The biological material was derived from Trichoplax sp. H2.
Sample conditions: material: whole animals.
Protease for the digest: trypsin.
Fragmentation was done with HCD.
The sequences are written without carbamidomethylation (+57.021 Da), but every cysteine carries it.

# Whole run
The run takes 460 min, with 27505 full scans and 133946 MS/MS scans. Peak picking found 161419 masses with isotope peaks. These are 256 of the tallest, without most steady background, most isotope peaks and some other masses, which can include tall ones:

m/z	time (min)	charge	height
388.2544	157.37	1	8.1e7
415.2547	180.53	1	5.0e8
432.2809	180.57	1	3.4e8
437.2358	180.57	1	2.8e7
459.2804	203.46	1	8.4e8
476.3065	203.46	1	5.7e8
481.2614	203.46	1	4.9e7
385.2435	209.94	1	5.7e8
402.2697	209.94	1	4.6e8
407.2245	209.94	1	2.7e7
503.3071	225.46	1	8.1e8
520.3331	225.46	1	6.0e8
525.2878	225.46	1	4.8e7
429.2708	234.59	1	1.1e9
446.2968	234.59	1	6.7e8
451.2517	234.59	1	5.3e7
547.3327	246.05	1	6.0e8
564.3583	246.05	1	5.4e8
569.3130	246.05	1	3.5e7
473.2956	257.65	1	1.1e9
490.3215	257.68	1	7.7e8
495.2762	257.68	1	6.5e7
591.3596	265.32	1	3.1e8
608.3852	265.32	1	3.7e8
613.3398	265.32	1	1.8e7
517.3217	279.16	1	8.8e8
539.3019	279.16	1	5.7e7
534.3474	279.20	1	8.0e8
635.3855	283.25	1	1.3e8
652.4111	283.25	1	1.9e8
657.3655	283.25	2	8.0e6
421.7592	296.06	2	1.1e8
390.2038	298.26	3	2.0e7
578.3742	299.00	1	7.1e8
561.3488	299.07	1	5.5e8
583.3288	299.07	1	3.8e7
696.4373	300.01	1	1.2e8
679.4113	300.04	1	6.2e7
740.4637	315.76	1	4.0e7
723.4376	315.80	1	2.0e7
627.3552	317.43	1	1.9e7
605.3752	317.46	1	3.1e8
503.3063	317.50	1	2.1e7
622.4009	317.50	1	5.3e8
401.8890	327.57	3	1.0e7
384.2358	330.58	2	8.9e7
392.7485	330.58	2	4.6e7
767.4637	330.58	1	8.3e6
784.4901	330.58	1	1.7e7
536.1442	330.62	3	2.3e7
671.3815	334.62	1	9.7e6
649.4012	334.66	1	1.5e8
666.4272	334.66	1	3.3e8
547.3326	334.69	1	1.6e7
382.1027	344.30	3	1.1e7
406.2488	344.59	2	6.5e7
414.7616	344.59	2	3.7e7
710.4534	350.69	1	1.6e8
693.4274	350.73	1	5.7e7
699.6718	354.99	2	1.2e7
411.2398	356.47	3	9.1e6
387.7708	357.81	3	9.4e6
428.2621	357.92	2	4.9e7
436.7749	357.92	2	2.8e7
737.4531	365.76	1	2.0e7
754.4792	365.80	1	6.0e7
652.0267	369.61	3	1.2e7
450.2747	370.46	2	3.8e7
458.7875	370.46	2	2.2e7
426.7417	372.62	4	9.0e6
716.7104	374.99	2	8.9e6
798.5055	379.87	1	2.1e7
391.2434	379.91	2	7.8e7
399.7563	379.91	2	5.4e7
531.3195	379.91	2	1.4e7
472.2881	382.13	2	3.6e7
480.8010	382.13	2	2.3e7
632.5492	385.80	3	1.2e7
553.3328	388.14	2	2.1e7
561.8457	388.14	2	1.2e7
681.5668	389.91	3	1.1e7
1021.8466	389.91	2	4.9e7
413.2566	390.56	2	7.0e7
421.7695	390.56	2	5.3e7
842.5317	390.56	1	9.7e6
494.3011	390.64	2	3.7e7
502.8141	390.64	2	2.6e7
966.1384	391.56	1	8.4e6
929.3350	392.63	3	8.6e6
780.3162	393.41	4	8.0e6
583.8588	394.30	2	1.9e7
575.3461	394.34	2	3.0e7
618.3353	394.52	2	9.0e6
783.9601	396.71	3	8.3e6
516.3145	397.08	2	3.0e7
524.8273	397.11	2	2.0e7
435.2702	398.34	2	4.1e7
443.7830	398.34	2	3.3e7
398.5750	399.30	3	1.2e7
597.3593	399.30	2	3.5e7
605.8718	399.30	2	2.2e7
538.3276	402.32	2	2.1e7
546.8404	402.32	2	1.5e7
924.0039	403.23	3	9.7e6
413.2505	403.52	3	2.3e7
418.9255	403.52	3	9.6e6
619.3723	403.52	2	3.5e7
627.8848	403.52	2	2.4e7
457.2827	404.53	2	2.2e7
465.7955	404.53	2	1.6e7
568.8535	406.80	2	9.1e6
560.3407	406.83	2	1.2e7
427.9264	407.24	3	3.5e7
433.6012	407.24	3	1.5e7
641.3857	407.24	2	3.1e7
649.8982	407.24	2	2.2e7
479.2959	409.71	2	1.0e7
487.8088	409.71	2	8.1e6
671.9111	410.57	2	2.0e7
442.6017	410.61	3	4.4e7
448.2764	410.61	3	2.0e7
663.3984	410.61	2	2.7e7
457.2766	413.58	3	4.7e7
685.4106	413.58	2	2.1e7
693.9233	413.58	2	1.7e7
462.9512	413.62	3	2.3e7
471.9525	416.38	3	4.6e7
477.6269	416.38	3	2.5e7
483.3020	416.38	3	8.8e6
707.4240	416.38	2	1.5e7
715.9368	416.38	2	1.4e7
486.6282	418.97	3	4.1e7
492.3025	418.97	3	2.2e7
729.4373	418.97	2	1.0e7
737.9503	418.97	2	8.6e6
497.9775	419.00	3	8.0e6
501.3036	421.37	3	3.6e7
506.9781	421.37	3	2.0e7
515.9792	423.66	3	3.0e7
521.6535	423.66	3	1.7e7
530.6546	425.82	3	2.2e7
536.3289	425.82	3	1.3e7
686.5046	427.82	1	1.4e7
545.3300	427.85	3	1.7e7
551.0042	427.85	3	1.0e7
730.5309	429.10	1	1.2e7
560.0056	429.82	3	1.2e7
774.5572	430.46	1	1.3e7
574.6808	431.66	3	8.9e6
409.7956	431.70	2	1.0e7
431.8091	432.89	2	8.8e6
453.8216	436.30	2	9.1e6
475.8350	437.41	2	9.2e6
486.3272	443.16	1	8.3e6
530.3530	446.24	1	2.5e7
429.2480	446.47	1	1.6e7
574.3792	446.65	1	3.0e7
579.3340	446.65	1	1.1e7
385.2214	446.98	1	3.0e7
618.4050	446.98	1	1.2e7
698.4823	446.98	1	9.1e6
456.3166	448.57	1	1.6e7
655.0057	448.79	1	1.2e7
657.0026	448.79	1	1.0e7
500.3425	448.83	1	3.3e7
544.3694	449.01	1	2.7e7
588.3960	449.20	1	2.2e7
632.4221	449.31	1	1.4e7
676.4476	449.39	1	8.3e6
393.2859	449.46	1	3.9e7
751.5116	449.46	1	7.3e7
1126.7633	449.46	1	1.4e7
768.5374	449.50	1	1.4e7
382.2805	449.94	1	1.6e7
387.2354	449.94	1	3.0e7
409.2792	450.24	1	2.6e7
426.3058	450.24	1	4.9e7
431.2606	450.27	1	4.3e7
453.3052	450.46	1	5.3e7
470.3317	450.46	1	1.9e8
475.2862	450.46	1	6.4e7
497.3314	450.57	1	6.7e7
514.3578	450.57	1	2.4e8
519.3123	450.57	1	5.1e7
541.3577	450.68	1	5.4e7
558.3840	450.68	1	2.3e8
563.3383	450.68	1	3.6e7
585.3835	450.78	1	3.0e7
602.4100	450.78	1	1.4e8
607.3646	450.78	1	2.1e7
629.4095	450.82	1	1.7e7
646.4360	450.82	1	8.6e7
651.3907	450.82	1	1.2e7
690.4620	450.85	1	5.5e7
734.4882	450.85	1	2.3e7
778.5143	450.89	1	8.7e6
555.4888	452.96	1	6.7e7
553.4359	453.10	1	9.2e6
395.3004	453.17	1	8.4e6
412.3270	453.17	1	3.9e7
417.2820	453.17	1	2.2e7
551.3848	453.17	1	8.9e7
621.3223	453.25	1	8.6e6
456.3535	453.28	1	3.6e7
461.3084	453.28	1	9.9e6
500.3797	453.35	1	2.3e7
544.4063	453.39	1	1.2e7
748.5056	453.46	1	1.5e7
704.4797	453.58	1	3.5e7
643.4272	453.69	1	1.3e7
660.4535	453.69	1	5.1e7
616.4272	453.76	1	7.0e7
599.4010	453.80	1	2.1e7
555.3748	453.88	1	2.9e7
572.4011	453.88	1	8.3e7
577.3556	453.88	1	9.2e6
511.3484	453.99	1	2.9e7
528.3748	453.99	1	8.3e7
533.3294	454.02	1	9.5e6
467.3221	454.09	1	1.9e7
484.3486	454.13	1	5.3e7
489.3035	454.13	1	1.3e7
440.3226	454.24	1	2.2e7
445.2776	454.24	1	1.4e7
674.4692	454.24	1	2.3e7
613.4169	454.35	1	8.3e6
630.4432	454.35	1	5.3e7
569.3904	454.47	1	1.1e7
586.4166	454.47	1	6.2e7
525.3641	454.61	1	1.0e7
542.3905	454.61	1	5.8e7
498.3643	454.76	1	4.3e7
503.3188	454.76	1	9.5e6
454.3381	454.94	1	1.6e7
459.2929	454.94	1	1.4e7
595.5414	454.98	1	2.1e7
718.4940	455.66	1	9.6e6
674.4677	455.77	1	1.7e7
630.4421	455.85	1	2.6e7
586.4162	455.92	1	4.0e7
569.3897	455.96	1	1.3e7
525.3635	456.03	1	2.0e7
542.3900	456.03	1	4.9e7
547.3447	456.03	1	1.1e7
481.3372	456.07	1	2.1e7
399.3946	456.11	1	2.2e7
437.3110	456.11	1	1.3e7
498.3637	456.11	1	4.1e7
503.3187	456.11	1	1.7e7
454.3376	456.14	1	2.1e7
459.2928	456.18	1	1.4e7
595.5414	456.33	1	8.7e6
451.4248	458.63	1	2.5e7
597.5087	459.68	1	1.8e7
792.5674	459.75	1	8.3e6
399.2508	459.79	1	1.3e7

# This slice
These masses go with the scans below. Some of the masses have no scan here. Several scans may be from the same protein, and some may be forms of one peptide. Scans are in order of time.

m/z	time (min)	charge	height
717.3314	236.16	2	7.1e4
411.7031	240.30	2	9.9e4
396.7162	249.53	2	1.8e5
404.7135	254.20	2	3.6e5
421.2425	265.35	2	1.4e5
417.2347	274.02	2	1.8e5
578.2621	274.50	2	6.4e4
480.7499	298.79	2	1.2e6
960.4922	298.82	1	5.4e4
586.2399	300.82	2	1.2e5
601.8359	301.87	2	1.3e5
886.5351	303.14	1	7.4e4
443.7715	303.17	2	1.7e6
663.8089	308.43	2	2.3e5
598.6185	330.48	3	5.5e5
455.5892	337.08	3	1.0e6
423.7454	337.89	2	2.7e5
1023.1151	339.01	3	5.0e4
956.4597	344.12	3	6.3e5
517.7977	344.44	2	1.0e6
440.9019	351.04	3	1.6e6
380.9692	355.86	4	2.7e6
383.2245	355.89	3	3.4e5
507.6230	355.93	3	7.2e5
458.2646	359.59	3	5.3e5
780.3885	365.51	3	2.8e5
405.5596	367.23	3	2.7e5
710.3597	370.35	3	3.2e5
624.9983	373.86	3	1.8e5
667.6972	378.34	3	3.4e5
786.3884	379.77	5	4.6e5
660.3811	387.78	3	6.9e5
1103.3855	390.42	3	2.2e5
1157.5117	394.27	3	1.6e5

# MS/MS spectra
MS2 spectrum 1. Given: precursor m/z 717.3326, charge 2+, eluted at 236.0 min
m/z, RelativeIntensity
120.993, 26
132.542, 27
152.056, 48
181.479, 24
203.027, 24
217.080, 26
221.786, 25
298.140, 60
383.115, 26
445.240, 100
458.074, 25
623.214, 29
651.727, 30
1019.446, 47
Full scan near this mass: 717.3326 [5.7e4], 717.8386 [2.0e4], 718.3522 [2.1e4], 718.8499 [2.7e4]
First choice: DTVVDCGIEPGGSK
Assignment confidence: 0.60
From: Eukaryotic translation initiation factor 3 subunit B (TRIADDRAFT_21889, B3RPX9, Trichoplax adhaerens), if the peptide is right
Interpreted peaks: y5 445.240, y10 1019.446, b2 217.080, b3-H2O 298.140

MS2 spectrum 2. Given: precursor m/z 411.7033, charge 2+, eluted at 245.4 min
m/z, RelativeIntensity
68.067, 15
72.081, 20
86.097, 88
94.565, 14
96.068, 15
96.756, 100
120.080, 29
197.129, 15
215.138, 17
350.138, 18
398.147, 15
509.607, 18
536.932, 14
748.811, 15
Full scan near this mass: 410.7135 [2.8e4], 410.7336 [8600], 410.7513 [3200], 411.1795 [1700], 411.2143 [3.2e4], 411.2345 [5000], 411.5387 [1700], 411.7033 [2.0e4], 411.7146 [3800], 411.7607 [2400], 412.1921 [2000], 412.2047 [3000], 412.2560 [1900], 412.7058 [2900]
First choice: unknown

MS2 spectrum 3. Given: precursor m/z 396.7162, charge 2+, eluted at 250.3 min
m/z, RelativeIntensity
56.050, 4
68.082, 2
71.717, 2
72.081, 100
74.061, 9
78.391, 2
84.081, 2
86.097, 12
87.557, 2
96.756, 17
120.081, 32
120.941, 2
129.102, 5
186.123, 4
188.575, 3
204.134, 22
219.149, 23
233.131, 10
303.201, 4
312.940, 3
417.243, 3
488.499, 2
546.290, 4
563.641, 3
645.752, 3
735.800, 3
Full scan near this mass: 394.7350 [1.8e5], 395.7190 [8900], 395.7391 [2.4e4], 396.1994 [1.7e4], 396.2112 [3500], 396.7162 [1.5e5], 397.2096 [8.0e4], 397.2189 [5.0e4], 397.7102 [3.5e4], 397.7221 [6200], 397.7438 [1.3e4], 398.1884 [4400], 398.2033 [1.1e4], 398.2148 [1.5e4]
First choice: VFENVGK
Assignment confidence: 0.99
From: Catalase (TRIADDRAFT_63434, B3SC13, Trichoplax adhaerens)
Interpreted peaks: y2 204.134, y3 303.201, y4 417.243, y5 546.290, y1-H2O 129.102, y2-H2O 186.123, a2 219.149, imm(V) 72.081, imm(K-NH3) 84.081, imm(F) 120.081

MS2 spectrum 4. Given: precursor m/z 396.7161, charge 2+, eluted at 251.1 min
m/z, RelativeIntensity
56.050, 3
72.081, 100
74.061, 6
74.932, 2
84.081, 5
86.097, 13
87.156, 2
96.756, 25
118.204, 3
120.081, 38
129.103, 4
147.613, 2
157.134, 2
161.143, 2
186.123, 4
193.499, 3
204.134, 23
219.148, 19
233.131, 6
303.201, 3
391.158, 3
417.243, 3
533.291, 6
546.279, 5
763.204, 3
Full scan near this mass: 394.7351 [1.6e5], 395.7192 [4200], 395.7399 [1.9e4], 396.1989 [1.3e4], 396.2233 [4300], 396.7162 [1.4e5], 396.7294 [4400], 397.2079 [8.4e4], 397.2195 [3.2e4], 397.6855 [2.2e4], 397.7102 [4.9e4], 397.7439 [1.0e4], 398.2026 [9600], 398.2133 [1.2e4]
The same precursor as scan 3. The peaks in common include scan 3's y2, y3, y4 and y5.
First choice: VFENVGK
Assignment confidence: 0.98
From: Catalase (TRIADDRAFT_63434, B3SC13, Trichoplax adhaerens)
Interpreted peaks: y2 204.134, y3 303.201, y4 417.243, y5 546.279, y1-H2O 129.103, y2-H2O 186.123, a2 219.148, int. FEN 391.158, imm(V) 72.081, imm(K-NH3) 84.081, imm(F) 120.081

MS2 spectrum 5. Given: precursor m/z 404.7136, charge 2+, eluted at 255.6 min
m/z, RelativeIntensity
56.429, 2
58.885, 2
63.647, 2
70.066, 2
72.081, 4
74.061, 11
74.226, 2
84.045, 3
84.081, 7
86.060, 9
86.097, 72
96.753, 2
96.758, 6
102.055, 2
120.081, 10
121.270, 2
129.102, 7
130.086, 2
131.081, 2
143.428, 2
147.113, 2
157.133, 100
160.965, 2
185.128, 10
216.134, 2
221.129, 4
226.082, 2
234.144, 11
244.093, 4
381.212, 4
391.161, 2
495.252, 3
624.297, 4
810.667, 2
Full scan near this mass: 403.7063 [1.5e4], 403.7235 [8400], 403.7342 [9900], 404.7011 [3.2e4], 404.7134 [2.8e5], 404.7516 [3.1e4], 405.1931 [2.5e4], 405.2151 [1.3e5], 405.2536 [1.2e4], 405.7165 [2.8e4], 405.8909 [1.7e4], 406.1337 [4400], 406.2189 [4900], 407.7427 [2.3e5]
First choice: AIENFSK
Assignment confidence: 0.99
From: Catalase (TRIADDRAFT_63434, B3SC13, Trichoplax adhaerens)
Interpreted peaks: y1 147.113, y2 234.144, y3 381.212, y4 495.252, y5 624.297, b2 185.128, y1-H2O 129.102, y1-NH3 130.086, y2-H2O 216.134, a2 157.133, int. EN-H2O 226.082, int. EN 244.093, int. ENF 391.161, imm(E-H2O) 84.045, imm(K-NH3) 84.081, imm(L/I) 86.097, imm(E) 102.055, imm(F) 120.081

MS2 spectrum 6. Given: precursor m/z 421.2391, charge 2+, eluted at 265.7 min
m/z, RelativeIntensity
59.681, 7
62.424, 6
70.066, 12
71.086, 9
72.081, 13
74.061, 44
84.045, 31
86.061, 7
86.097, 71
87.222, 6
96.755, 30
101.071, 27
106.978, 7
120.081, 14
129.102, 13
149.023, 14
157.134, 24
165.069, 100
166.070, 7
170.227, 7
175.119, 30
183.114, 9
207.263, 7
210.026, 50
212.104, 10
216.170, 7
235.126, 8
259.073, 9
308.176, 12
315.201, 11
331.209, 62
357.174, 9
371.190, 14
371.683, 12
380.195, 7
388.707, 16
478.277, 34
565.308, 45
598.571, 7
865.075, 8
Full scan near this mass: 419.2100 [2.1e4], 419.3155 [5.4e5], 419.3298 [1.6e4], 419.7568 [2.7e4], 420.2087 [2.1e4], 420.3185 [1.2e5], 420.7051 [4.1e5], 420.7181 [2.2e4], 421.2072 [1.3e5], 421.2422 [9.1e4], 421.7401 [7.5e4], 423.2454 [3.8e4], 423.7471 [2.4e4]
First choice: no reliable match

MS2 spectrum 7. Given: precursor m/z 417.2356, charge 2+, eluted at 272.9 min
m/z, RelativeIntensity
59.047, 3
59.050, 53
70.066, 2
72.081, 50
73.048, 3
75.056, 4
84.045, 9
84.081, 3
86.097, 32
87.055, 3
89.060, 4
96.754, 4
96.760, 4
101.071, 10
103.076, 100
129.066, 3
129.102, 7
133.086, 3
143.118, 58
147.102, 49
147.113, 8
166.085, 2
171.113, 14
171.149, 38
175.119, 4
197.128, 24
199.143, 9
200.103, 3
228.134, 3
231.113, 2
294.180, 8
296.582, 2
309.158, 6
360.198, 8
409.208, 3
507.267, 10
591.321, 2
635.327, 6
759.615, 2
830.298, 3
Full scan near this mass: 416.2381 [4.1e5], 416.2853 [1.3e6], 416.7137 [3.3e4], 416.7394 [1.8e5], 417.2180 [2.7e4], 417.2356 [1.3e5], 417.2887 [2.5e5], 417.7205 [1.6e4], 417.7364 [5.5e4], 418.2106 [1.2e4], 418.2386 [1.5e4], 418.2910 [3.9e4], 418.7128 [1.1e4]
First choice: VVQFGQR
Assignment confidence: 0.95
From: ATP synthase subunit (TRIADDRAFT_51313, B3RIG8, Trichoplax adhaerens)
Interpreted peaks: y1 175.119, y3 360.198, y4 507.267, y5 635.327, b2 199.143, a2 171.149, imm(V) 72.081, imm(Q-NH3) 84.045, imm(Q) 101.071

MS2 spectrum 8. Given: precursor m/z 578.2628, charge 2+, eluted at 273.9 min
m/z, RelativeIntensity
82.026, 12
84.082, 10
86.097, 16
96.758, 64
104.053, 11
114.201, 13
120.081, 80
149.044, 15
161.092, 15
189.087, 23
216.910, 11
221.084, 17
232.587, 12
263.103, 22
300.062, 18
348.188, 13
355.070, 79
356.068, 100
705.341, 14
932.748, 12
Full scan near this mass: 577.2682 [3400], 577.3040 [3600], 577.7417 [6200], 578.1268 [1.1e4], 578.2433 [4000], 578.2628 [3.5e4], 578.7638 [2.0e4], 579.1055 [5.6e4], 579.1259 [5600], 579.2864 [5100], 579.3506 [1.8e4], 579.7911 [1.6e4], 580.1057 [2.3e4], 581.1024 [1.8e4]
First choice: STFDELDSNK
Assignment confidence: 0.75
From: Glucosidase 2 subunit beta (TRIADDRAFT_64136, B3S3S3, Trichoplax adhaerens), if the peptide is right
Interpreted peaks: y3 348.188, y6 705.341, b2 189.087, a2 161.092, imm(K-NH3) 84.082, imm(L/I) 86.097, imm(F) 120.081

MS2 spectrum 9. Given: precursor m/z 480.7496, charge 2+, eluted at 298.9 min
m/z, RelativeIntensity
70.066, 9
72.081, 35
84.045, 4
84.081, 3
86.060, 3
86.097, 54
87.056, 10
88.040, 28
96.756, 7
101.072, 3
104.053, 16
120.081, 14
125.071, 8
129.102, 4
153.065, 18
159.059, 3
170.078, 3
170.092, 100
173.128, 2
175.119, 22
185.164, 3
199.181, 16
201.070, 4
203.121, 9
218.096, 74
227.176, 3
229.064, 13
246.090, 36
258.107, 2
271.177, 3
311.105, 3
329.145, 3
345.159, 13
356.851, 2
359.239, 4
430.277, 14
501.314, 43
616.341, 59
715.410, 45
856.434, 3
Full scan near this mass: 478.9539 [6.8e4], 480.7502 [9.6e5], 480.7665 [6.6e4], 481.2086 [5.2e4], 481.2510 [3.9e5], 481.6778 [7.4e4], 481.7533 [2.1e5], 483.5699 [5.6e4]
First choice: NMVDAAAIR
Assignment confidence: 0.99
From: 40S ribosomal protein S26 (TRIADDRAFT_37138, B3RMR3, Trichoplax adhaerens)
Interpreted peaks: y1 175.119, y3 359.239, y4 430.277, y5 501.314, y6 616.341, y7 715.410, b2 246.090, b3 345.159, y2-NH3 271.177, b2-NH3 229.064, a1 87.056, a2 218.096, int. DAA 258.107, int. DAAA 329.145, imm(V) 72.081, imm(L/I) 86.097, imm(D) 88.040, imm(M) 104.053

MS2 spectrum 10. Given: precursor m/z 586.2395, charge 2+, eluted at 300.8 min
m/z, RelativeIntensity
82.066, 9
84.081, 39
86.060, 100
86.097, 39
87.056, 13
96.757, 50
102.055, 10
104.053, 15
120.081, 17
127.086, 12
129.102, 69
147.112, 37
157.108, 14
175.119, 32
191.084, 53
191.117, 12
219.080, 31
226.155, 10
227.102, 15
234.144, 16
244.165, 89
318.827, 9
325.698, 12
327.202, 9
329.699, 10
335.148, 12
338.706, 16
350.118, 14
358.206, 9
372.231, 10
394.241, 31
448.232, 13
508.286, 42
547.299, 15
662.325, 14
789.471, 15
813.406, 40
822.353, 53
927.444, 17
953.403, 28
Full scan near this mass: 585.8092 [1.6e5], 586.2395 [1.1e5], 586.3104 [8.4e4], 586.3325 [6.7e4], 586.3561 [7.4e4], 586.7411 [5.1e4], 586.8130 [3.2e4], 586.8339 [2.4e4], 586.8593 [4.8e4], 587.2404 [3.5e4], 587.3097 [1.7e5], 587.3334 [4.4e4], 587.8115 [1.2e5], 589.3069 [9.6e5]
First choice: M[Oxidation]AMCDVLCR
Assignment confidence: 0.99
From: Cytosol aminopeptidase domain-containing protein (TRIADDRAFT_64124, B3S3I0, Trichoplax adhaerens)
Interpreted peaks: y1 175.119, y2 335.148, y3 448.232, y4 547.299, y5 662.325, y6 822.353, y7 953.403, b2 219.080, b3 350.118, y1-H2O 157.108, a2 191.084, imm(L/I) 86.097, imm(M) 104.053

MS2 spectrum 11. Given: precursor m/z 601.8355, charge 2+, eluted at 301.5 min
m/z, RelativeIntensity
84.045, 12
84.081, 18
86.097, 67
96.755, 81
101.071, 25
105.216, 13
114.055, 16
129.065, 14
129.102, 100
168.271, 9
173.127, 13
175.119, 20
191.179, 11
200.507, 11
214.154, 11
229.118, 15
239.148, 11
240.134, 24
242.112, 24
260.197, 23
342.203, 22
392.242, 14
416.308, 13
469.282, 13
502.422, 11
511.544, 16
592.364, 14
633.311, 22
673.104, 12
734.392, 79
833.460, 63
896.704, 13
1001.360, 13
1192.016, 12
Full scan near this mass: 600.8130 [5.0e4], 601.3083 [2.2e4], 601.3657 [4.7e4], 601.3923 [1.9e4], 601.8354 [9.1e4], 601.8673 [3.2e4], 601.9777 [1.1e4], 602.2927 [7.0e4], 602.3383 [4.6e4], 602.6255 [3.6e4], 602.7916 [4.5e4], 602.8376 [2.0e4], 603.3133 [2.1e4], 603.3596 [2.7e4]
First choice: [Acetyl]-AQKVVQFGQR
Assignment confidence: 0.99
From: ATP synthase subunit (TRIADDRAFT_51313, B3RIG8, Trichoplax adhaerens)
Interpreted peaks: y1 175.119, y6 734.392, y7 833.460, b1 114.055, b2 242.112, b4 469.282, imm(Q-NH3) 84.045, imm(K-NH3) 84.081, imm(Q) 101.071

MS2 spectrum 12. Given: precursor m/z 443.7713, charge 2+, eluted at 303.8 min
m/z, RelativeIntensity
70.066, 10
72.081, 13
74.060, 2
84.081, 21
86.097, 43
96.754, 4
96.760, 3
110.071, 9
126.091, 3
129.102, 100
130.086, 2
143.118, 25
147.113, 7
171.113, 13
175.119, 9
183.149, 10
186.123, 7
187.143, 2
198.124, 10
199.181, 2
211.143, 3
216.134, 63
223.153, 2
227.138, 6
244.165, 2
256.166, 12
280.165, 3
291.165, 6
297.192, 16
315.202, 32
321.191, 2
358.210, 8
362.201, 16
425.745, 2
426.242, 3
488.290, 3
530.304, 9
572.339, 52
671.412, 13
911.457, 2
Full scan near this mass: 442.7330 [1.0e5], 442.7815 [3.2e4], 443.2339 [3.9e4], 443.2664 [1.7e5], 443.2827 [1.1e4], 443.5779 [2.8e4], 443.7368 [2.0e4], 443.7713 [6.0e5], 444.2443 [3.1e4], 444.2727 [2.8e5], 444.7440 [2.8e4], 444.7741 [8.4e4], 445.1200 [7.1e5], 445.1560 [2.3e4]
First choice: SKVPIAGSK
Assignment confidence: 0.99
From: Histone H2A (TRIADDRAFT_64252, B3S7K4, Trichoplax adhaerens)
Interpreted peaks: y1 147.113, y3 291.165, y4 362.201, y6 572.339, y7 671.412, b2 216.134, b3 315.202, y1-H2O 129.102, y1-NH3 130.086, b2-H2O 198.124, b3-H2O 297.192, int. PI-CO 183.149, int. PI 211.143, imm(P) 70.066, imm(V) 72.081, imm(K-NH3) 84.081, imm(L/I) 86.097

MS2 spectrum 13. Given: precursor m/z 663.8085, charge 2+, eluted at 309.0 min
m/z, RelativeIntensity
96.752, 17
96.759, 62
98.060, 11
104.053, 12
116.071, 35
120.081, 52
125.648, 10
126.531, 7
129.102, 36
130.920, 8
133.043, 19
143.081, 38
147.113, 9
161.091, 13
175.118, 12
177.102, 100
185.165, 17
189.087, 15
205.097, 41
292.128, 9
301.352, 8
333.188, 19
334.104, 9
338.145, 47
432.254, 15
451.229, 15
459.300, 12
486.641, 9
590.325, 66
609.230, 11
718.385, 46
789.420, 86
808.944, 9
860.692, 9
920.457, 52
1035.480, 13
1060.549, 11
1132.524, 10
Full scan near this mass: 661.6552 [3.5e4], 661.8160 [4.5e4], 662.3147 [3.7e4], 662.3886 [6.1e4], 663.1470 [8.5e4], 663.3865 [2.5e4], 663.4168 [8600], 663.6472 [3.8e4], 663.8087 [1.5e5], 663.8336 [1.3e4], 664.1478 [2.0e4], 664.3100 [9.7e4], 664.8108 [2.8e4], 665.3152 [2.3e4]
First choice: GFSDMAQSAVTGR
Assignment confidence: 0.99
From: ATP synthase subunit (TRIADDRAFT_51313, B3RIG8, Trichoplax adhaerens)
Interpreted peaks: y1 175.118, y3 333.188, y4 432.254, y6 590.325, y7 718.385, y8 789.420, y9 920.457, y10 1035.480, b2 205.097, b3 292.128, b6 609.230, a2 177.102, int. SDM 334.104, imm(M) 104.053, imm(F) 120.081

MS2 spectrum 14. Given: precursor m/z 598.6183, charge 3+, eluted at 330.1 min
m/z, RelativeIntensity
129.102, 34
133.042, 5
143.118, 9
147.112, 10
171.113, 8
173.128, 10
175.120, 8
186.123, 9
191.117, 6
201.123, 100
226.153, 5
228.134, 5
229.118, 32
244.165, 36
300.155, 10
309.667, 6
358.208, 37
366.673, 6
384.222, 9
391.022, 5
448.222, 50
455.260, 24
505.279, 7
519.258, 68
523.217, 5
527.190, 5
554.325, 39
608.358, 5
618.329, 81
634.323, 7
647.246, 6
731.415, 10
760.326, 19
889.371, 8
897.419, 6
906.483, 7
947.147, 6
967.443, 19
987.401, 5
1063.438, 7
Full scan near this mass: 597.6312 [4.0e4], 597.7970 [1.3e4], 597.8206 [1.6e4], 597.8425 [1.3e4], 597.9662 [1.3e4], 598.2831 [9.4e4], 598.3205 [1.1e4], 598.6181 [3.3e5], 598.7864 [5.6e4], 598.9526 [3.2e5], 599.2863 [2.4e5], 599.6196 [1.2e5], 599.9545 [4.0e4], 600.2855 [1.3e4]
First choice: GKDECGIESSIVAGM[Oxidation]PK
Assignment confidence: 0.99
From: Peptidase C1A papain C-terminal domain-containing protein (TRIADDRAFT_63119, B3S1Y3, Trichoplax adhaerens)
Interpreted peaks: y1 147.112, y2 244.165, y4 448.222, y5 519.258, y6 618.329, y6++ 309.667, y7 731.415, b2 186.123, b6 647.246, b7 760.326, b8 889.371, b10 1063.438, y1-H2O 129.102, y2-H2O 226.153, y4-CH4SO 384.222, y5-CH4SO 455.260, y6-CH4SO 554.325, b10-H2O++ 523.217, parent++ 897.419, int. GI-CO 143.118, int. GI 171.113, int. SI-CO 173.128, int. SI 201.123, int. VAG 228.134, int. GIE 300.155, imm(C(cam)) 133.042

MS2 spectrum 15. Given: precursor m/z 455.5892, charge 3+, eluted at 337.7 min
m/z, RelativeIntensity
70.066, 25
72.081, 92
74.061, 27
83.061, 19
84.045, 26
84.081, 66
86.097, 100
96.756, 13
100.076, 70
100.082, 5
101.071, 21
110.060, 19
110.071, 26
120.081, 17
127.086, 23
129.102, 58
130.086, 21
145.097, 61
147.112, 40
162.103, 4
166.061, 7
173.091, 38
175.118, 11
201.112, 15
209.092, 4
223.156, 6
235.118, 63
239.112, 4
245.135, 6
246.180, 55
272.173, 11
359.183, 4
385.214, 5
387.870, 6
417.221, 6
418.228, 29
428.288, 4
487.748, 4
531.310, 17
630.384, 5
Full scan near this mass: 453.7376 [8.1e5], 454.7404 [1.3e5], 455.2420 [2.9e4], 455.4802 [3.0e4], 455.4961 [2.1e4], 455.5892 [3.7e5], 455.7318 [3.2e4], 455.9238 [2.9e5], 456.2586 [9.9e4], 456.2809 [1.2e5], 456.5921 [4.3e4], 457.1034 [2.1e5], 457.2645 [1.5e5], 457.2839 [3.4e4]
First choice: ATPHTVQVIGDVK
Assignment confidence: 0.99
From: Catalase (TRIADDRAFT_63434, B3SC13, Trichoplax adhaerens)
Interpreted peaks: y1 147.112, y1++ 74.061, y2 246.180, y4 418.228, y5 531.310, y6 630.384, b2 173.091, y1-H2O 129.102, y1-NH3 130.086, b7-H2O++ 359.183, a2 145.097, int. PH 235.118, int. HT 239.112, imm(P) 70.066, imm(V) 72.081, imm(Q-NH3) 84.045, imm(K-NH3) 84.081, imm(L/I) 86.097, imm(Q) 101.071, imm(H) 110.071

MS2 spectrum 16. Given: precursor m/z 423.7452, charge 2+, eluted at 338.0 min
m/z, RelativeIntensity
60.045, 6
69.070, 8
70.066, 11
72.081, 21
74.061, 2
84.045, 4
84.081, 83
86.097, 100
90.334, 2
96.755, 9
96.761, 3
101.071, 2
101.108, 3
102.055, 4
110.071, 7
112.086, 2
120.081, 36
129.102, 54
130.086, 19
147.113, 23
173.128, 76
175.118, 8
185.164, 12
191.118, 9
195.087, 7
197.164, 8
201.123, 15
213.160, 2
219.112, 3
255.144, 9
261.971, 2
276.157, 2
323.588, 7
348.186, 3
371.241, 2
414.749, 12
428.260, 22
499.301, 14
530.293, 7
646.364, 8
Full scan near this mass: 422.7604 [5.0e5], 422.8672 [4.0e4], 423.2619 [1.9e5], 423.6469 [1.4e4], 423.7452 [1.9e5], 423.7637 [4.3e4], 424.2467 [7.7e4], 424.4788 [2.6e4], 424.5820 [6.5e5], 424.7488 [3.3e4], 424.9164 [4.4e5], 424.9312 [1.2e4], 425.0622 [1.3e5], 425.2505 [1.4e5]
First choice: SIFAGVPR
Assignment confidence: 0.99
From: Surfeit locus protein 4 (TRIADDRAFT_20615, B3RPE1, Trichoplax adhaerens)
Interpreted peaks: y1 175.118, y3 371.241, y4 428.260, y5 499.301, y6 646.364, b2 201.123, y2-NH3 255.144, a1 60.045, a2 173.128, int. FA-CO 191.118, int. FA 219.112, imm(P) 70.066, imm(V) 72.081, imm(L/I) 86.097, imm(R-NH3) 112.086, imm(F) 120.081

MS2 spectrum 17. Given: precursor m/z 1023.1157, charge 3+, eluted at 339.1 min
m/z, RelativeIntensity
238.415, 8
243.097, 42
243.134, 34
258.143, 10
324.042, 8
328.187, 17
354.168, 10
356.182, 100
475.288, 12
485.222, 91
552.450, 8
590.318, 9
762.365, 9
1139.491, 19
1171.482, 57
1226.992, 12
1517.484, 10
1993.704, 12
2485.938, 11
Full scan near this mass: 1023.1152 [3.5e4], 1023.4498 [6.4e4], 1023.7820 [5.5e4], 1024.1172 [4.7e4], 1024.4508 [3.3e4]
First choice: [Acetyl]-AELELQPTAEERDEFQM[Oxidation]DDGDDSIQK
Assignment confidence: 0.90
From: RNA-binding protein 8A (TRIADDRAFT_63736, B3RRM4, Trichoplax adhaerens)
Interpreted peaks: y4 475.288, y5 590.318, y7 762.365, y20++ 1171.482, b2 243.097, b3 356.182, b4 485.222, y2-NH3 258.143, y20-CH4SO++ 1139.491, y21-NH3++ 1226.992, a3 328.187, int. EL 243.134

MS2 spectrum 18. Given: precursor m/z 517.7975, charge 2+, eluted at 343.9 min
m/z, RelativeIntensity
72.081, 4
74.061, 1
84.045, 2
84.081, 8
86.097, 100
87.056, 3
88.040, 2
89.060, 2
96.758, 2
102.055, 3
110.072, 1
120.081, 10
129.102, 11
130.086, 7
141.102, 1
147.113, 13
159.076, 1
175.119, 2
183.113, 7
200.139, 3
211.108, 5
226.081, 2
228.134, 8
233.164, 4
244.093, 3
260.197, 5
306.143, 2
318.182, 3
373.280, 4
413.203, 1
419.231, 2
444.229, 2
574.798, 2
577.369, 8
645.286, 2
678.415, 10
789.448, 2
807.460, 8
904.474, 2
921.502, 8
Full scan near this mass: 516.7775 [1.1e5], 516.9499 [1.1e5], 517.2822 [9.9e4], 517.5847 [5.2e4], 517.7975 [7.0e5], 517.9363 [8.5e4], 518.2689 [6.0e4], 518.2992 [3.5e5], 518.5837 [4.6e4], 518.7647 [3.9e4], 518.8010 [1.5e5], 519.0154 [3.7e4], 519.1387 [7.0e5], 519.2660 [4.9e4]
First choice: INETGFLIK
Assignment confidence: 0.99
From: Cytochrome c oxidase subunit 2 (cox2, Q1AGW4, Trichoplax adhaerens)
Interpreted peaks: y1 147.113, y2 260.197, y3 373.280, y5 577.369, y6 678.415, y7 807.460, y8 921.502, b2 228.134, y1-H2O 129.102, y1-NH3 130.086, y7-H2O 789.448, y8-NH3 904.474, b2-NH3 211.108, b6-NH3 645.286, a2 200.139, int. TG 159.076, int. NE-H2O 226.081, int. NE 244.093, int. TGF 306.143, int. GFL 318.182, int. TGFL 419.231, imm(T) 74.061, imm(E-H2O) 84.045, imm(K-NH3) 84.081, imm(L/I) 86.097, imm(N) 87.056, imm(E) 102.055, imm(F) 120.081

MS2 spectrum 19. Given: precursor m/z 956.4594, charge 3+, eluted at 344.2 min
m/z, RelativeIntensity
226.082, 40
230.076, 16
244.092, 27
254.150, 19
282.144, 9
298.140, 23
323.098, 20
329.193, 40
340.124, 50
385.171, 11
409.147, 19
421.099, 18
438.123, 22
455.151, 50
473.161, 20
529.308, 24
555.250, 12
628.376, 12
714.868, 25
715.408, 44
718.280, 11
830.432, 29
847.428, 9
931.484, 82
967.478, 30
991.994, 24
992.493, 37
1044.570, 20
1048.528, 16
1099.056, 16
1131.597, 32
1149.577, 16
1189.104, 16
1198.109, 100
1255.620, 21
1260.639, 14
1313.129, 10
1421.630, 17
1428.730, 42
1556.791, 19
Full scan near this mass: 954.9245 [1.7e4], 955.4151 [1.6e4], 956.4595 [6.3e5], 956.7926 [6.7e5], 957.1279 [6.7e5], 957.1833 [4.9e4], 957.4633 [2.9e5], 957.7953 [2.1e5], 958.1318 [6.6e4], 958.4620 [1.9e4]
First choice: ENNDPTTLTTSHGAPAESITDSVTVGPR
Assignment confidence: 0.99
From: Catalase (TRIADDRAFT_63434, B3SC13, Trichoplax adhaerens)
Interpreted peaks: y3 329.193, y5 529.308, y6 628.376, y7 715.408, y8 830.432, y9 931.484, y10 1044.570, y11 1131.597, y12 1260.639, y14 1428.730, y14++ 714.868, y16 1556.791, y17++ 847.428, y20++ 991.994, y21++ 1048.528, y22++ 1099.056, y23++ 1149.577, y24++ 1198.109, y25++ 1255.620, b2 244.092, b4 473.161, y24-H2O++ 1189.104, b2-H2O 226.082, b3-H2O 340.124, b4-H2O 455.151, b14-H2O 1421.630, int. ND 230.076, int. VGP 254.150, int. PAE 298.140, int. PAES 385.171, y20++ isotope 992.493

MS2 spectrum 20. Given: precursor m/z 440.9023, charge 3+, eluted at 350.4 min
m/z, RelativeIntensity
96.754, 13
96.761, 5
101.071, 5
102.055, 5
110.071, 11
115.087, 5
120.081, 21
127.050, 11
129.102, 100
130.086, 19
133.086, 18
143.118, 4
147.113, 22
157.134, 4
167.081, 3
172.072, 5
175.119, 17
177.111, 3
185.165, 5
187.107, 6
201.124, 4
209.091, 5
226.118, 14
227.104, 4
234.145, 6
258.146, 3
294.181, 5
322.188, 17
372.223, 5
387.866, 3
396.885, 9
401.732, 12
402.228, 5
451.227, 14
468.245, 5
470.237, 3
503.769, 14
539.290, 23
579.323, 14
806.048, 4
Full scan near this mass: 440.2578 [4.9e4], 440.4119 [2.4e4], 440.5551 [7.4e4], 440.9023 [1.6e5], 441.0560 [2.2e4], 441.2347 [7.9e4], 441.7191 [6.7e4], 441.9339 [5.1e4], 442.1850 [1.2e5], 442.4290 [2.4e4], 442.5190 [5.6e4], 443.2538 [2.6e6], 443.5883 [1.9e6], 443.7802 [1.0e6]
First choice: DKAADQLKEFR
Assignment confidence: 0.99
From: Catalase (TRIADDRAFT_63434, B3SC13, Trichoplax adhaerens)
Interpreted peaks: y1 175.119, y2 322.188, y3 451.227, y3++ 226.118, y4 579.323, y7++ 468.245, y8++ 503.769, y9++ 539.290, y6-H2O++ 401.732, y6-NH3++ 402.228, b2-NH3 227.104, imm(Q) 101.071, imm(E) 102.055, imm(F) 120.081

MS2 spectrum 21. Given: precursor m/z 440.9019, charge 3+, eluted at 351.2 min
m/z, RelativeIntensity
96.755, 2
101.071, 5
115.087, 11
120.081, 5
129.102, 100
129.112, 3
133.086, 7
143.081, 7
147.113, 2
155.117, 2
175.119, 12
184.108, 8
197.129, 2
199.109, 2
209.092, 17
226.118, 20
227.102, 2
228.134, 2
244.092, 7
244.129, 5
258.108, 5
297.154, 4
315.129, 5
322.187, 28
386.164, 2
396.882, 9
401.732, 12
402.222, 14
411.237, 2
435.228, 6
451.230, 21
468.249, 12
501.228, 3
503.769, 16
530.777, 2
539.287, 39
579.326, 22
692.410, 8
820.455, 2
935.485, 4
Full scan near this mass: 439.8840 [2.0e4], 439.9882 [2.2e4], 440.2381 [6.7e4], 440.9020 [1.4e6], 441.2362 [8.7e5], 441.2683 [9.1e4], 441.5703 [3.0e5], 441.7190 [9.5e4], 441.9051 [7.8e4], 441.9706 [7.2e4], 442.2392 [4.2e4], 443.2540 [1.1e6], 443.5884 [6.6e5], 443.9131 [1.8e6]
The same precursor as scan 20. Recurring here: that scan's y1, y2, y3, y3++, y4, y7++, y8++ and y9++.
First choice: DKAADQLKEFR
Assignment confidence: 0.99
From: Catalase (TRIADDRAFT_63434, B3SC13, Trichoplax adhaerens)
Interpreted peaks: y1 175.119, y2 322.187, y3 451.230, y3++ 226.118, y4 579.326, y5 692.410, y7 935.485, y7++ 468.249, y8++ 503.769, y9++ 539.287, b2 244.129, b5 501.228, y6-H2O++ 401.732, y6-NH3++ 402.222, y9-NH3++ 530.777, b2-NH3 227.102, b3-H2O 297.154, parent-NH3+++ 435.228, int. AA-CO 115.087, int. AA 143.081, int. DQ 244.092, int. AAD 258.108, int. ADQ 315.129, int. AADQ 386.164, imm(Q) 101.071, imm(F) 120.081, imm(R) 129.112

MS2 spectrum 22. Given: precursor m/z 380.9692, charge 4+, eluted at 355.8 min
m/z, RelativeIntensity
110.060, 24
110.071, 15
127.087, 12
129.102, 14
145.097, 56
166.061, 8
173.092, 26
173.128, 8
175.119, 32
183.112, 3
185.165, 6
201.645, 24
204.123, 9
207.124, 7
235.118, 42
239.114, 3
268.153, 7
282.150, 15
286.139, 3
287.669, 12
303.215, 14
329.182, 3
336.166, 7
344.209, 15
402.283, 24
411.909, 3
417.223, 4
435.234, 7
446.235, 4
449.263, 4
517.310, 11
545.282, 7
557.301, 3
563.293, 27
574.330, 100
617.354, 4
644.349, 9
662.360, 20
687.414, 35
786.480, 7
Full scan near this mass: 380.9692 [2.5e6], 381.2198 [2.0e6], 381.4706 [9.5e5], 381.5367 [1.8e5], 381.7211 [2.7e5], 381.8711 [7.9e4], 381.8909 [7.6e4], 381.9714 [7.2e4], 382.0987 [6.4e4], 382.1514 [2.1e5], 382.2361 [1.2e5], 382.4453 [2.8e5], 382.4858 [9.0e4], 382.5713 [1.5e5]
Against scan 15, the neutral mass is about 156.10 Da heavier. Recurring here: that scan's b2. Shifted by that mass: scan 15's y1 to 303.215 (y2 here), y2 to 402.283 (y3 here), y4 to 574.330 (y5 here), y5 to 687.414 (y6 here), y6 to 786.480 (y7 here).
First choice: ATPHTVQVIGDVKR
Assignment confidence: 0.99
From: Catalase (TRIADDRAFT_63434, B3SC13, Trichoplax adhaerens)
Interpreted peaks: y1 175.119, y2 303.215, y3 402.283, y3++ 201.645, y4 517.310, y5 574.330, y5++ 287.669, y6 687.414, y6++ 344.209, y7 786.480, b2 173.092, y5-NH3 557.301, y8-NH3++ 449.263, y11-H2O++ 617.354, a2 145.097, int. PH-CO 207.124, int. PH 235.118, int. HT 239.114, int. IGD 286.139, int. TVQ 329.182, int. TPH 336.166, int. PHTV 435.234, int. PHTVQ 563.293, int. PHTVQV 662.360, imm(H) 110.071

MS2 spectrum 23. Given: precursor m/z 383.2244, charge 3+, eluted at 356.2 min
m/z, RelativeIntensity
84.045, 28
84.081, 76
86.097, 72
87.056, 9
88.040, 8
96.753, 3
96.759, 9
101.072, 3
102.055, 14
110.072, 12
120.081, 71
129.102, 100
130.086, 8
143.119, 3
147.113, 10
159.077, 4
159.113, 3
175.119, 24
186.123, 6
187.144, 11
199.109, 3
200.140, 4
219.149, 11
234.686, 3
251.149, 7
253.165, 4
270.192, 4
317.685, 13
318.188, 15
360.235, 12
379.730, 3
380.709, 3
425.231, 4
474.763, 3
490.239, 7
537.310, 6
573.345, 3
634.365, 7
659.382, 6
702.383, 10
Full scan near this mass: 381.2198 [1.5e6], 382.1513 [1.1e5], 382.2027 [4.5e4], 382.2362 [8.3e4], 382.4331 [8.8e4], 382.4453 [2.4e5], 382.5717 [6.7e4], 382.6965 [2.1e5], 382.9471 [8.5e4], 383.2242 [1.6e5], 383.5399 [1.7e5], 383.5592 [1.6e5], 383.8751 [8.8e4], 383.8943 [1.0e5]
First choice: AKVFENVGKR
Assignment confidence: 0.99
From: Catalase (TRIADDRAFT_63434, B3SC13, Trichoplax adhaerens)
Interpreted peaks: y1 175.119, y3 360.235, y5 573.345, y6 702.383, y7++ 425.231, y8++ 474.763, b2 200.140, imm(E-H2O) 84.045, imm(K-NH3) 84.081, imm(N) 87.056, imm(E) 102.055, imm(F) 120.081

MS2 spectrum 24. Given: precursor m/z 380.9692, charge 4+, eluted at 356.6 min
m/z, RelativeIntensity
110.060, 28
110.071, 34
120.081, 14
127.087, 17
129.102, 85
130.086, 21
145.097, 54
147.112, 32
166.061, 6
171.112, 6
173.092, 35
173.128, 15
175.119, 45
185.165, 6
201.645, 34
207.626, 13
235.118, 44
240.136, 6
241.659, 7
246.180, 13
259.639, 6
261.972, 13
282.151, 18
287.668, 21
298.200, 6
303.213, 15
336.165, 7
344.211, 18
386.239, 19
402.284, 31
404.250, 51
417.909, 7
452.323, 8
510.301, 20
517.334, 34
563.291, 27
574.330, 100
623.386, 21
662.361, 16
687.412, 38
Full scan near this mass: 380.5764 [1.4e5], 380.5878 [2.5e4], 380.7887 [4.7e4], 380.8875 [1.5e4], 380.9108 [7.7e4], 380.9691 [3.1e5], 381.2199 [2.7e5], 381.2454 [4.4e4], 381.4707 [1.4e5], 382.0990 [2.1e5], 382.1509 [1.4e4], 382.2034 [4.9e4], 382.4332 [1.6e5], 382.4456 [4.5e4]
Same precursor as scan 22. The peaks in common include that scan's y1, y2, y3, y3++, y5, y5++, y6 and y6++.
First choice: ATPHTVQVIGDVKR
Assignment confidence: 0.99
From: Catalase (TRIADDRAFT_63434, B3SC13, Trichoplax adhaerens)
Interpreted peaks: y1 175.119, y2 303.213, y3 402.284, y3++ 201.645, y5 574.330, y5++ 287.668, y6 687.412, y6++ 344.211, y11+++ 417.909, b2 173.092, a2 145.097, int. IG 171.112, int. PH 235.118, int. TPH 336.165, int. PHTVQ 563.291, int. PHTVQV 662.361, imm(H) 110.071

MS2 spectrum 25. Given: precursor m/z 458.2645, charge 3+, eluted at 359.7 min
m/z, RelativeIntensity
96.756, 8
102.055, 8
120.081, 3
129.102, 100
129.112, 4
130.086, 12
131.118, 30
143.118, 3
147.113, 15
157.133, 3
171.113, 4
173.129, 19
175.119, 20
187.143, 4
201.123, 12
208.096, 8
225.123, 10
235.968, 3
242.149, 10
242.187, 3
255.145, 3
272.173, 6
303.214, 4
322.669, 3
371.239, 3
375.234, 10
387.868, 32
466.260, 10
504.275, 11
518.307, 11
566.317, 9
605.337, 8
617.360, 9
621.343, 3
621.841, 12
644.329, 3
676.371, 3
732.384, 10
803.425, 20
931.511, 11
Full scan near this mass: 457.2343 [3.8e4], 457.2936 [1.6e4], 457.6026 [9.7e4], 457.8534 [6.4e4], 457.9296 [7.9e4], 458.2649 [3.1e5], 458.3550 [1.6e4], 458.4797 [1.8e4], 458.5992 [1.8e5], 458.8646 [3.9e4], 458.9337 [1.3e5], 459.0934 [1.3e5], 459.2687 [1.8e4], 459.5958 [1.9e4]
First choice: LQSLKADIETVR
Assignment confidence: 0.99
From: Glucosidase 2 subunit beta (TRIADDRAFT_64136, B3S3S3, Trichoplax adhaerens)
Interpreted peaks: y1 175.119, y3 375.234, y4 504.275, y5 617.360, y6 732.384, y7 803.425, y8 931.511, y8++ 466.260, y10++ 566.317, b2 242.149, y11-H2O++ 621.343, y11-NH3++ 621.841, b2-NH3 225.123, imm(E) 102.055, imm(R) 129.112

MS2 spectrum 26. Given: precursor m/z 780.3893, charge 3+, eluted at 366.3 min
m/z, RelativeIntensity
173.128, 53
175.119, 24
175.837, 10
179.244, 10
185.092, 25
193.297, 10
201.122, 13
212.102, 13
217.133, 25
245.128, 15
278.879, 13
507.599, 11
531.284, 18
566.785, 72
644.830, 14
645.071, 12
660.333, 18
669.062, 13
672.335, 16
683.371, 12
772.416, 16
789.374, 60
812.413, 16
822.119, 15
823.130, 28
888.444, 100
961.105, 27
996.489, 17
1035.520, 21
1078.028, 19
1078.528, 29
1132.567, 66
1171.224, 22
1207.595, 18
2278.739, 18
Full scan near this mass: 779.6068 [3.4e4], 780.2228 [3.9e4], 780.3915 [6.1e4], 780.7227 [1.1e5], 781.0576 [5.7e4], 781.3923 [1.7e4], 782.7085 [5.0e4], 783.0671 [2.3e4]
First choice: SPPSQEKIEPNPFVEEENLR
Assignment confidence: 0.90
From: Eukaryotic translation initiation factor 3 subunit B (TRIADDRAFT_21889, B3RPX9, Trichoplax adhaerens)
Interpreted peaks: y1 175.119, y4 531.284, y5 660.333, y6 789.374, y7 888.444, y8 1035.520, y9 1132.567, y9++ 566.785, y11++ 672.335, y18++ 1078.028, b2 185.092, b9 996.489, b11 1207.595, int. PN 212.102, int. PF-CO 217.133, int. PF 245.128, int. PSQEKI 683.371, y18++ isotope 1078.528

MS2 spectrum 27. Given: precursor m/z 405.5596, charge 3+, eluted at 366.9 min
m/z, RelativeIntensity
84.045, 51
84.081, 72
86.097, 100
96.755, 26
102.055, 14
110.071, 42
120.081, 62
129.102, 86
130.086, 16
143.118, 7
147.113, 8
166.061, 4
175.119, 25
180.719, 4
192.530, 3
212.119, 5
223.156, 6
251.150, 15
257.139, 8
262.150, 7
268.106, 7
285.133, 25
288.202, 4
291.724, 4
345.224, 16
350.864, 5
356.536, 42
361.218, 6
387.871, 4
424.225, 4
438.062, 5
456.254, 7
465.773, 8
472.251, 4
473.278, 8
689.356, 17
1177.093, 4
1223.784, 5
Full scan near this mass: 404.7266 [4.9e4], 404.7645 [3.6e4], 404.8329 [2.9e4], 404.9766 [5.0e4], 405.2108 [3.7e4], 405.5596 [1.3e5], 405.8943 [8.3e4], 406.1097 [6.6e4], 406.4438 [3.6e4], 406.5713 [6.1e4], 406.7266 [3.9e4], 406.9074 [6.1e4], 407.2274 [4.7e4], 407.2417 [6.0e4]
First choice: FHLKTDQGIR
Assignment confidence: 0.99
From: Catalase (TRIADDRAFT_63434, B3SC13, Trichoplax adhaerens)
Interpreted peaks: y1 175.119, y2 288.202, y3 345.224, y4 473.278, y6 689.356, y8++ 465.773, y9+++ 356.536, b2 285.133, y4-NH3 456.254, a2 257.139, int. HL-CO 223.156, int. HL 251.150, imm(Q-NH3) 84.045, imm(K-NH3) 84.081, imm(L/I) 86.097, imm(H) 110.071, imm(F) 120.081

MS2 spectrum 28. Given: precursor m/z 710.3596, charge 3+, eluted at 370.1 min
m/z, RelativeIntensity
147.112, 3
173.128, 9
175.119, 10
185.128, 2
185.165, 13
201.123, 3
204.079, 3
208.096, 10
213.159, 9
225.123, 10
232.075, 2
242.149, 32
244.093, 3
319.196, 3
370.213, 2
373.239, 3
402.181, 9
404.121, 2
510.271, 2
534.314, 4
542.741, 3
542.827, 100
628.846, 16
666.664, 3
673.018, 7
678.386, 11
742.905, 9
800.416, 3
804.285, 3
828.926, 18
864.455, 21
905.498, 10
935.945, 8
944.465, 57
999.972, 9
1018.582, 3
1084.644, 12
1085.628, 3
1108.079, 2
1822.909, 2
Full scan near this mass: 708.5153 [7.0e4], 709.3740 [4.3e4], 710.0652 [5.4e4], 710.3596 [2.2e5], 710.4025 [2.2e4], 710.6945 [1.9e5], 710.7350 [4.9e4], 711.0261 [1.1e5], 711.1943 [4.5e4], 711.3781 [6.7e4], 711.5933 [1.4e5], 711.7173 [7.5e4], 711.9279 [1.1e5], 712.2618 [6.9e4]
First choice: LQCAGDEVGDPLEISTLRR
Assignment confidence: 0.99
From: Cytosol aminopeptidase domain-containing protein (TRIADDRAFT_64124, B3S3I0, Trichoplax adhaerens)
Interpreted peaks: y1 175.119, y6++ 373.239, y9 1084.644, y9++ 542.827, y11++ 628.846, y12++ 678.386, y13++ 742.905, y14++ 800.416, y15++ 828.926, y16++ 864.455, y17++ 944.465, b2 242.149, b3 402.181, y9-NH3++ 534.314, y17-NH3++ 935.945, y18-NH3++ 999.972, b2-NH3 225.123, int. IS-CO 173.128, int. IS 201.123, int. CA-CO 204.079, int. CA 232.075, int. AGD 244.093, int. CAGD 404.121

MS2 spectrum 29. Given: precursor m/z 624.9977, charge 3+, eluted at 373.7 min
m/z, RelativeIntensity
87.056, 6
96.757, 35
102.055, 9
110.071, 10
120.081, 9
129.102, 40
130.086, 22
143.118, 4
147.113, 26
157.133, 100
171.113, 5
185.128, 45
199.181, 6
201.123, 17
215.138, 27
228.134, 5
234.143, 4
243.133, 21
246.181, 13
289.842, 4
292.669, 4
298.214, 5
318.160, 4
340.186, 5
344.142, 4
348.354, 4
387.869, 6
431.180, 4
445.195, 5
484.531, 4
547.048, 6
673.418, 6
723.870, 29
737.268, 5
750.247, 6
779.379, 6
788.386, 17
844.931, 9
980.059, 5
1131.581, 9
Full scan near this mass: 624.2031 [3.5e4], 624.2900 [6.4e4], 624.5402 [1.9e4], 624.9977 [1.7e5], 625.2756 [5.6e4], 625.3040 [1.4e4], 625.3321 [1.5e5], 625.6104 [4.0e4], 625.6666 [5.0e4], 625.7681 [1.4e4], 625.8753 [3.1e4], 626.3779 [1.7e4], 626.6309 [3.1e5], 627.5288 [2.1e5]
First choice: ALLESDIDDEVKAEVVK
Assignment confidence: 0.90
From: Expressed protein (TRIADDRAFT_63963, B3RYK2, Trichoplax adhaerens)
Interpreted peaks: y1 147.113, y2 246.181, y6 673.418, y10 1131.581, y13++ 723.870, y14++ 788.386, y15++ 844.931, b2 185.128, b3 298.214, y1-H2O 129.102, y1-NH3 130.086, y14-H2O++ 779.379, a2 157.133, int. LE-CO 215.138, int. LE 243.133, int. DID 344.142, int. SDID 431.180, int. LESD 445.195, imm(E) 102.055

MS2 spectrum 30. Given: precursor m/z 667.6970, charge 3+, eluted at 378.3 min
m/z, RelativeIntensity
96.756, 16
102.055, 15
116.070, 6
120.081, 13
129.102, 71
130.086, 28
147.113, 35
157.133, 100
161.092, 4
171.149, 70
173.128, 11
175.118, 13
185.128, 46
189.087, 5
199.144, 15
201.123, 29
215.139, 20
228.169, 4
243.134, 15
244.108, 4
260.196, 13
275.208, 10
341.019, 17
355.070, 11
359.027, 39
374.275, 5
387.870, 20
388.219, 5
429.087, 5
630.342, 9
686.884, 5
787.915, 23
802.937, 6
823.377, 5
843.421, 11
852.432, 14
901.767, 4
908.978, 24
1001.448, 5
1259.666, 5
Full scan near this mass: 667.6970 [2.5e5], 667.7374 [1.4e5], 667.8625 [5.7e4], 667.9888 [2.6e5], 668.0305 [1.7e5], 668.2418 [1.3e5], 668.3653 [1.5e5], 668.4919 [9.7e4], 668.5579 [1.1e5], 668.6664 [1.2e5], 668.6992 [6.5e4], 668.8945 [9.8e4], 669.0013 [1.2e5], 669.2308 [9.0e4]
Against scan 29, the neutral mass is about 128.10 Da heavier. Shared peaks include scan 29's b2 and y1. Moved by the same mass, divided by the ion's charge: that scan's y2 to 374.275 (y3 here), y10 to 1259.666 (y11 here), y13++ to 787.915 (y14++ here), y14++ to 852.432 (y15++ here), y15++ to 908.978 (y16++ here).
First choice: ALLESDIDDEVKAEVVKK
Assignment confidence: 0.90
From: Expressed protein (TRIADDRAFT_63963, B3RYK2, Trichoplax adhaerens)
Interpreted peaks: y1 147.113, y2 275.208, y3 374.275, y11 1259.666, y11++ 630.342, y12++ 686.884, y14++ 787.915, y15++ 852.432, y16++ 908.978, b2 185.128, y1-H2O 129.102, y1-NH3 130.086, y15-H2O++ 843.421, a2 157.133, int. VV-CO 171.149, int. VV 199.144, int. LE-CO 215.139, int. VK 228.169, int. LE 243.134, imm(E) 102.055

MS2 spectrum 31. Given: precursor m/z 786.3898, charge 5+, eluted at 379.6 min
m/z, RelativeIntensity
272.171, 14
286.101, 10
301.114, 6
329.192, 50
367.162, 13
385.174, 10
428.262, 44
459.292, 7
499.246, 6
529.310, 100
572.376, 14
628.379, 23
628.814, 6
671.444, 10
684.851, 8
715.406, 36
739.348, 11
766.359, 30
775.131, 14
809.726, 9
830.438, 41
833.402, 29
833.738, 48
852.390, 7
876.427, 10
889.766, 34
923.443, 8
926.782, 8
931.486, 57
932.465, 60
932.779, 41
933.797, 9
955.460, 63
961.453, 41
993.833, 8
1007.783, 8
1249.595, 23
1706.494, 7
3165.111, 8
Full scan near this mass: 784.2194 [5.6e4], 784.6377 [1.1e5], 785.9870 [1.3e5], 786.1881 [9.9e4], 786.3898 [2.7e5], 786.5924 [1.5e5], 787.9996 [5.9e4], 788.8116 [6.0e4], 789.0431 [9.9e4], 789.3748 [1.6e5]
First choice: AADQLKEFRENNDPTTLTTSHGAPAESITDSVTVGPR picked at isotope +2
Assignment confidence: 0.90
From: Catalase (TRIADDRAFT_63434, B3SC13, Trichoplax adhaerens)
Interpreted peaks: y2 272.171, y3 329.192, y4 428.262, y5 529.310, y6 628.379, y7 715.406, y8 830.438, y9 931.486, b5 499.246, b13++ 766.359, b22+++ 809.726, b23++ 1249.595, b23+++ 833.402, b27+++ 961.453, y19-H2O++ 932.465, int. PAES 385.174, b23+++ isotope 833.738

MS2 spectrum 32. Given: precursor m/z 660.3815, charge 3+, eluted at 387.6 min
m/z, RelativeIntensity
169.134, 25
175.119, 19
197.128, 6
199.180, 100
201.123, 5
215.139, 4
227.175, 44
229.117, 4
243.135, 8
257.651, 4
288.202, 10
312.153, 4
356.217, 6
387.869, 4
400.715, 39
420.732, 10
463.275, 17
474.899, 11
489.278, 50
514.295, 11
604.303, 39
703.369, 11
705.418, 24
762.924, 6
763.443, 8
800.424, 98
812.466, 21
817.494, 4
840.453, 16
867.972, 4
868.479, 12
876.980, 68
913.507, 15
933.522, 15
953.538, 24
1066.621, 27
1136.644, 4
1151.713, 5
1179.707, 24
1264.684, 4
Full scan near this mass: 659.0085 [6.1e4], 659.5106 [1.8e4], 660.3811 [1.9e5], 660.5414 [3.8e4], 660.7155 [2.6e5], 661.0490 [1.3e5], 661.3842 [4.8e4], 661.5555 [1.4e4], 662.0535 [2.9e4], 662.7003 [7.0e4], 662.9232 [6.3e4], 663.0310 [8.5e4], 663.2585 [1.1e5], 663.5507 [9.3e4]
First choice: LLEVDNRLILPVDTNVR
Assignment confidence: 0.99
From: Cytochrome c oxidase subunit 2 (cox2, Q1AGW4, Trichoplax adhaerens)
Interpreted peaks: y1 175.119, y4 489.278, y5 604.303, y6 703.369, y7 800.424, y7++ 400.715, y8 913.507, y12++ 705.418, y13++ 762.924, y14++ 812.466, y15++ 876.980, y16++ 933.522, b2 227.175, b3 356.217, b7 840.453, b7++ 420.732, b8 953.538, b9 1066.621, b10 1179.707, y15-H2O++ 867.972, a2 199.180, a10 1151.713, int. PV-CO 169.134, int. PV 197.128, int. EV-CO 201.123, int. LE-CO 215.139, int. EV 229.117, int. LE 243.135, int. PVD 312.153

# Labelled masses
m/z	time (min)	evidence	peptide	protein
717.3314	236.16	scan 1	DTVVDCGIEPGGSK (uncertain)	Eukaryotic translation initiation factor 3 subunit B (B3RPX9), if the peptide is right
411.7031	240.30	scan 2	unlabelled	-
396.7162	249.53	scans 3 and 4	VFENVGK	Catalase (B3SC13)
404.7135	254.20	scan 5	AIENFSK	Catalase (B3SC13)
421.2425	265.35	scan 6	unlabelled	-
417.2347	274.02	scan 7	VVQFGQR	ATP synthase subunit (B3RIG8)
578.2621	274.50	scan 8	STFDELDSNK (uncertain)	Glucosidase 2 subunit beta (B3S3S3), if the peptide is right
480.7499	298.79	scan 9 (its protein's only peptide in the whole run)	NMVDAAAIR	40S ribosomal protein S26 (B3RMR3) (rests on one peptide)
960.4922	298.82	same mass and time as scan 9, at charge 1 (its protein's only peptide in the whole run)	NMVDAAAIR	40S ribosomal protein S26 (B3RMR3) (rests on one peptide)
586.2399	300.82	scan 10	M[Oxidation]AMCDVLCR	Cytosol aminopeptidase domain-containing protein (B3S3I0)
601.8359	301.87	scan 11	[Acetyl]-AQKVVQFGQR	ATP synthase subunit (B3RIG8)
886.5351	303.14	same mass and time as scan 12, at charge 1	SKVPIAGSK	Histone H2A (B3S7K4)
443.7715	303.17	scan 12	SKVPIAGSK	Histone H2A (B3S7K4)
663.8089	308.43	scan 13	GFSDMAQSAVTGR	ATP synthase subunit (B3RIG8)
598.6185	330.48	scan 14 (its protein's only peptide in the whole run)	GKDECGIESSIVAGM[Oxidation]PK	Peptidase C1A papain C-terminal domain-containing protein (B3S1Y3) (rests on one peptide)
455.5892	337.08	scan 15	ATPHTVQVIGDVK	Catalase (B3SC13)
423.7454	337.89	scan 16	SIFAGVPR	Surfeit locus protein 4 (B3RPE1)
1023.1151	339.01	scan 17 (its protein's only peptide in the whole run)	[Acetyl]-AELELQPTAEERDEFQM[Oxidation]DDGDDSIQK	RNA-binding protein 8A (B3RRM4) (rests on one peptide)
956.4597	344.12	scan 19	ENNDPTTLTTSHGAPAESITDSVTVGPR	Catalase (B3SC13)
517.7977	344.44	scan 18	INETGFLIK	cox2
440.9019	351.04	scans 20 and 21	DKAADQLKEFR	Catalase (B3SC13)
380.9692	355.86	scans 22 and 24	ATPHTVQVIGDVKR	Catalase (B3SC13)
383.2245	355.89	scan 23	AKVFENVGKR	Catalase (B3SC13)
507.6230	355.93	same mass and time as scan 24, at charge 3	ATPHTVQVIGDVKR	Catalase (B3SC13)
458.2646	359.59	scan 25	LQSLKADIETVR	Glucosidase 2 subunit beta (B3S3S3)
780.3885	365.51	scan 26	SPPSQEKIEPNPFVEEENLR	Eukaryotic translation initiation factor 3 subunit B (B3RPX9)
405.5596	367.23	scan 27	FHLKTDQGIR	Catalase (B3SC13)
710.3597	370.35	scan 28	LQCAGDEVGDPLEISTLRR	Cytosol aminopeptidase domain-containing protein (B3S3I0)
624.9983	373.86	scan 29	ALLESDIDDEVKAEVVK	Expressed protein (B3RYK2)
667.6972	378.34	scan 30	ALLESDIDDEVKAEVVKK	Expressed protein (B3RYK2)
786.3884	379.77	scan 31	AADQLKEFRENNDPTTLTTSHGAPAESITDSVTVGPR picked at isotope +2	Catalase (B3SC13)
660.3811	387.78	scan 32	LLEVDNRLILPVDTNVR	cox2
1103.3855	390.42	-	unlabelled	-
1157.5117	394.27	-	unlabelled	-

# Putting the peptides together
- Scans 3, 4, 5, 15, 19, 20, 21, 22, 23, 24, 27 and 31: 9 peptides of Catalase (TRIADDRAFT_63434, B3SC13, Trichoplax adhaerens). These scans cover residues 7-45, 95-104, 232-241, 417-430 and 477-483 of its 506 residues.
- Scans 7, 11 and 13: 3 peptides of ATP synthase subunit (TRIADDRAFT_51313, B3RIG8, Trichoplax adhaerens). These scans cover residues 2-11 and 63-75 of its 114 residues.
- Scans 10 and 28: 2 peptides of Cytosol aminopeptidase domain-containing protein (TRIADDRAFT_64124, B3S3I0, Trichoplax adhaerens). These scans cover residues 349-357 and 378-396 of its 486 residues.
- Scans 18 and 32: 2 peptides of Cytochrome c oxidase subunit 2 (cox2, Q1AGW4, Trichoplax adhaerens). These scans cover residues 156-172 and 200-208 of its 249 residues.
- Scans 29 and 30: 2 peptides of Expressed protein (TRIADDRAFT_63963, B3RYK2, Trichoplax adhaerens). These scans cover residues 47-64 of its 96 residues.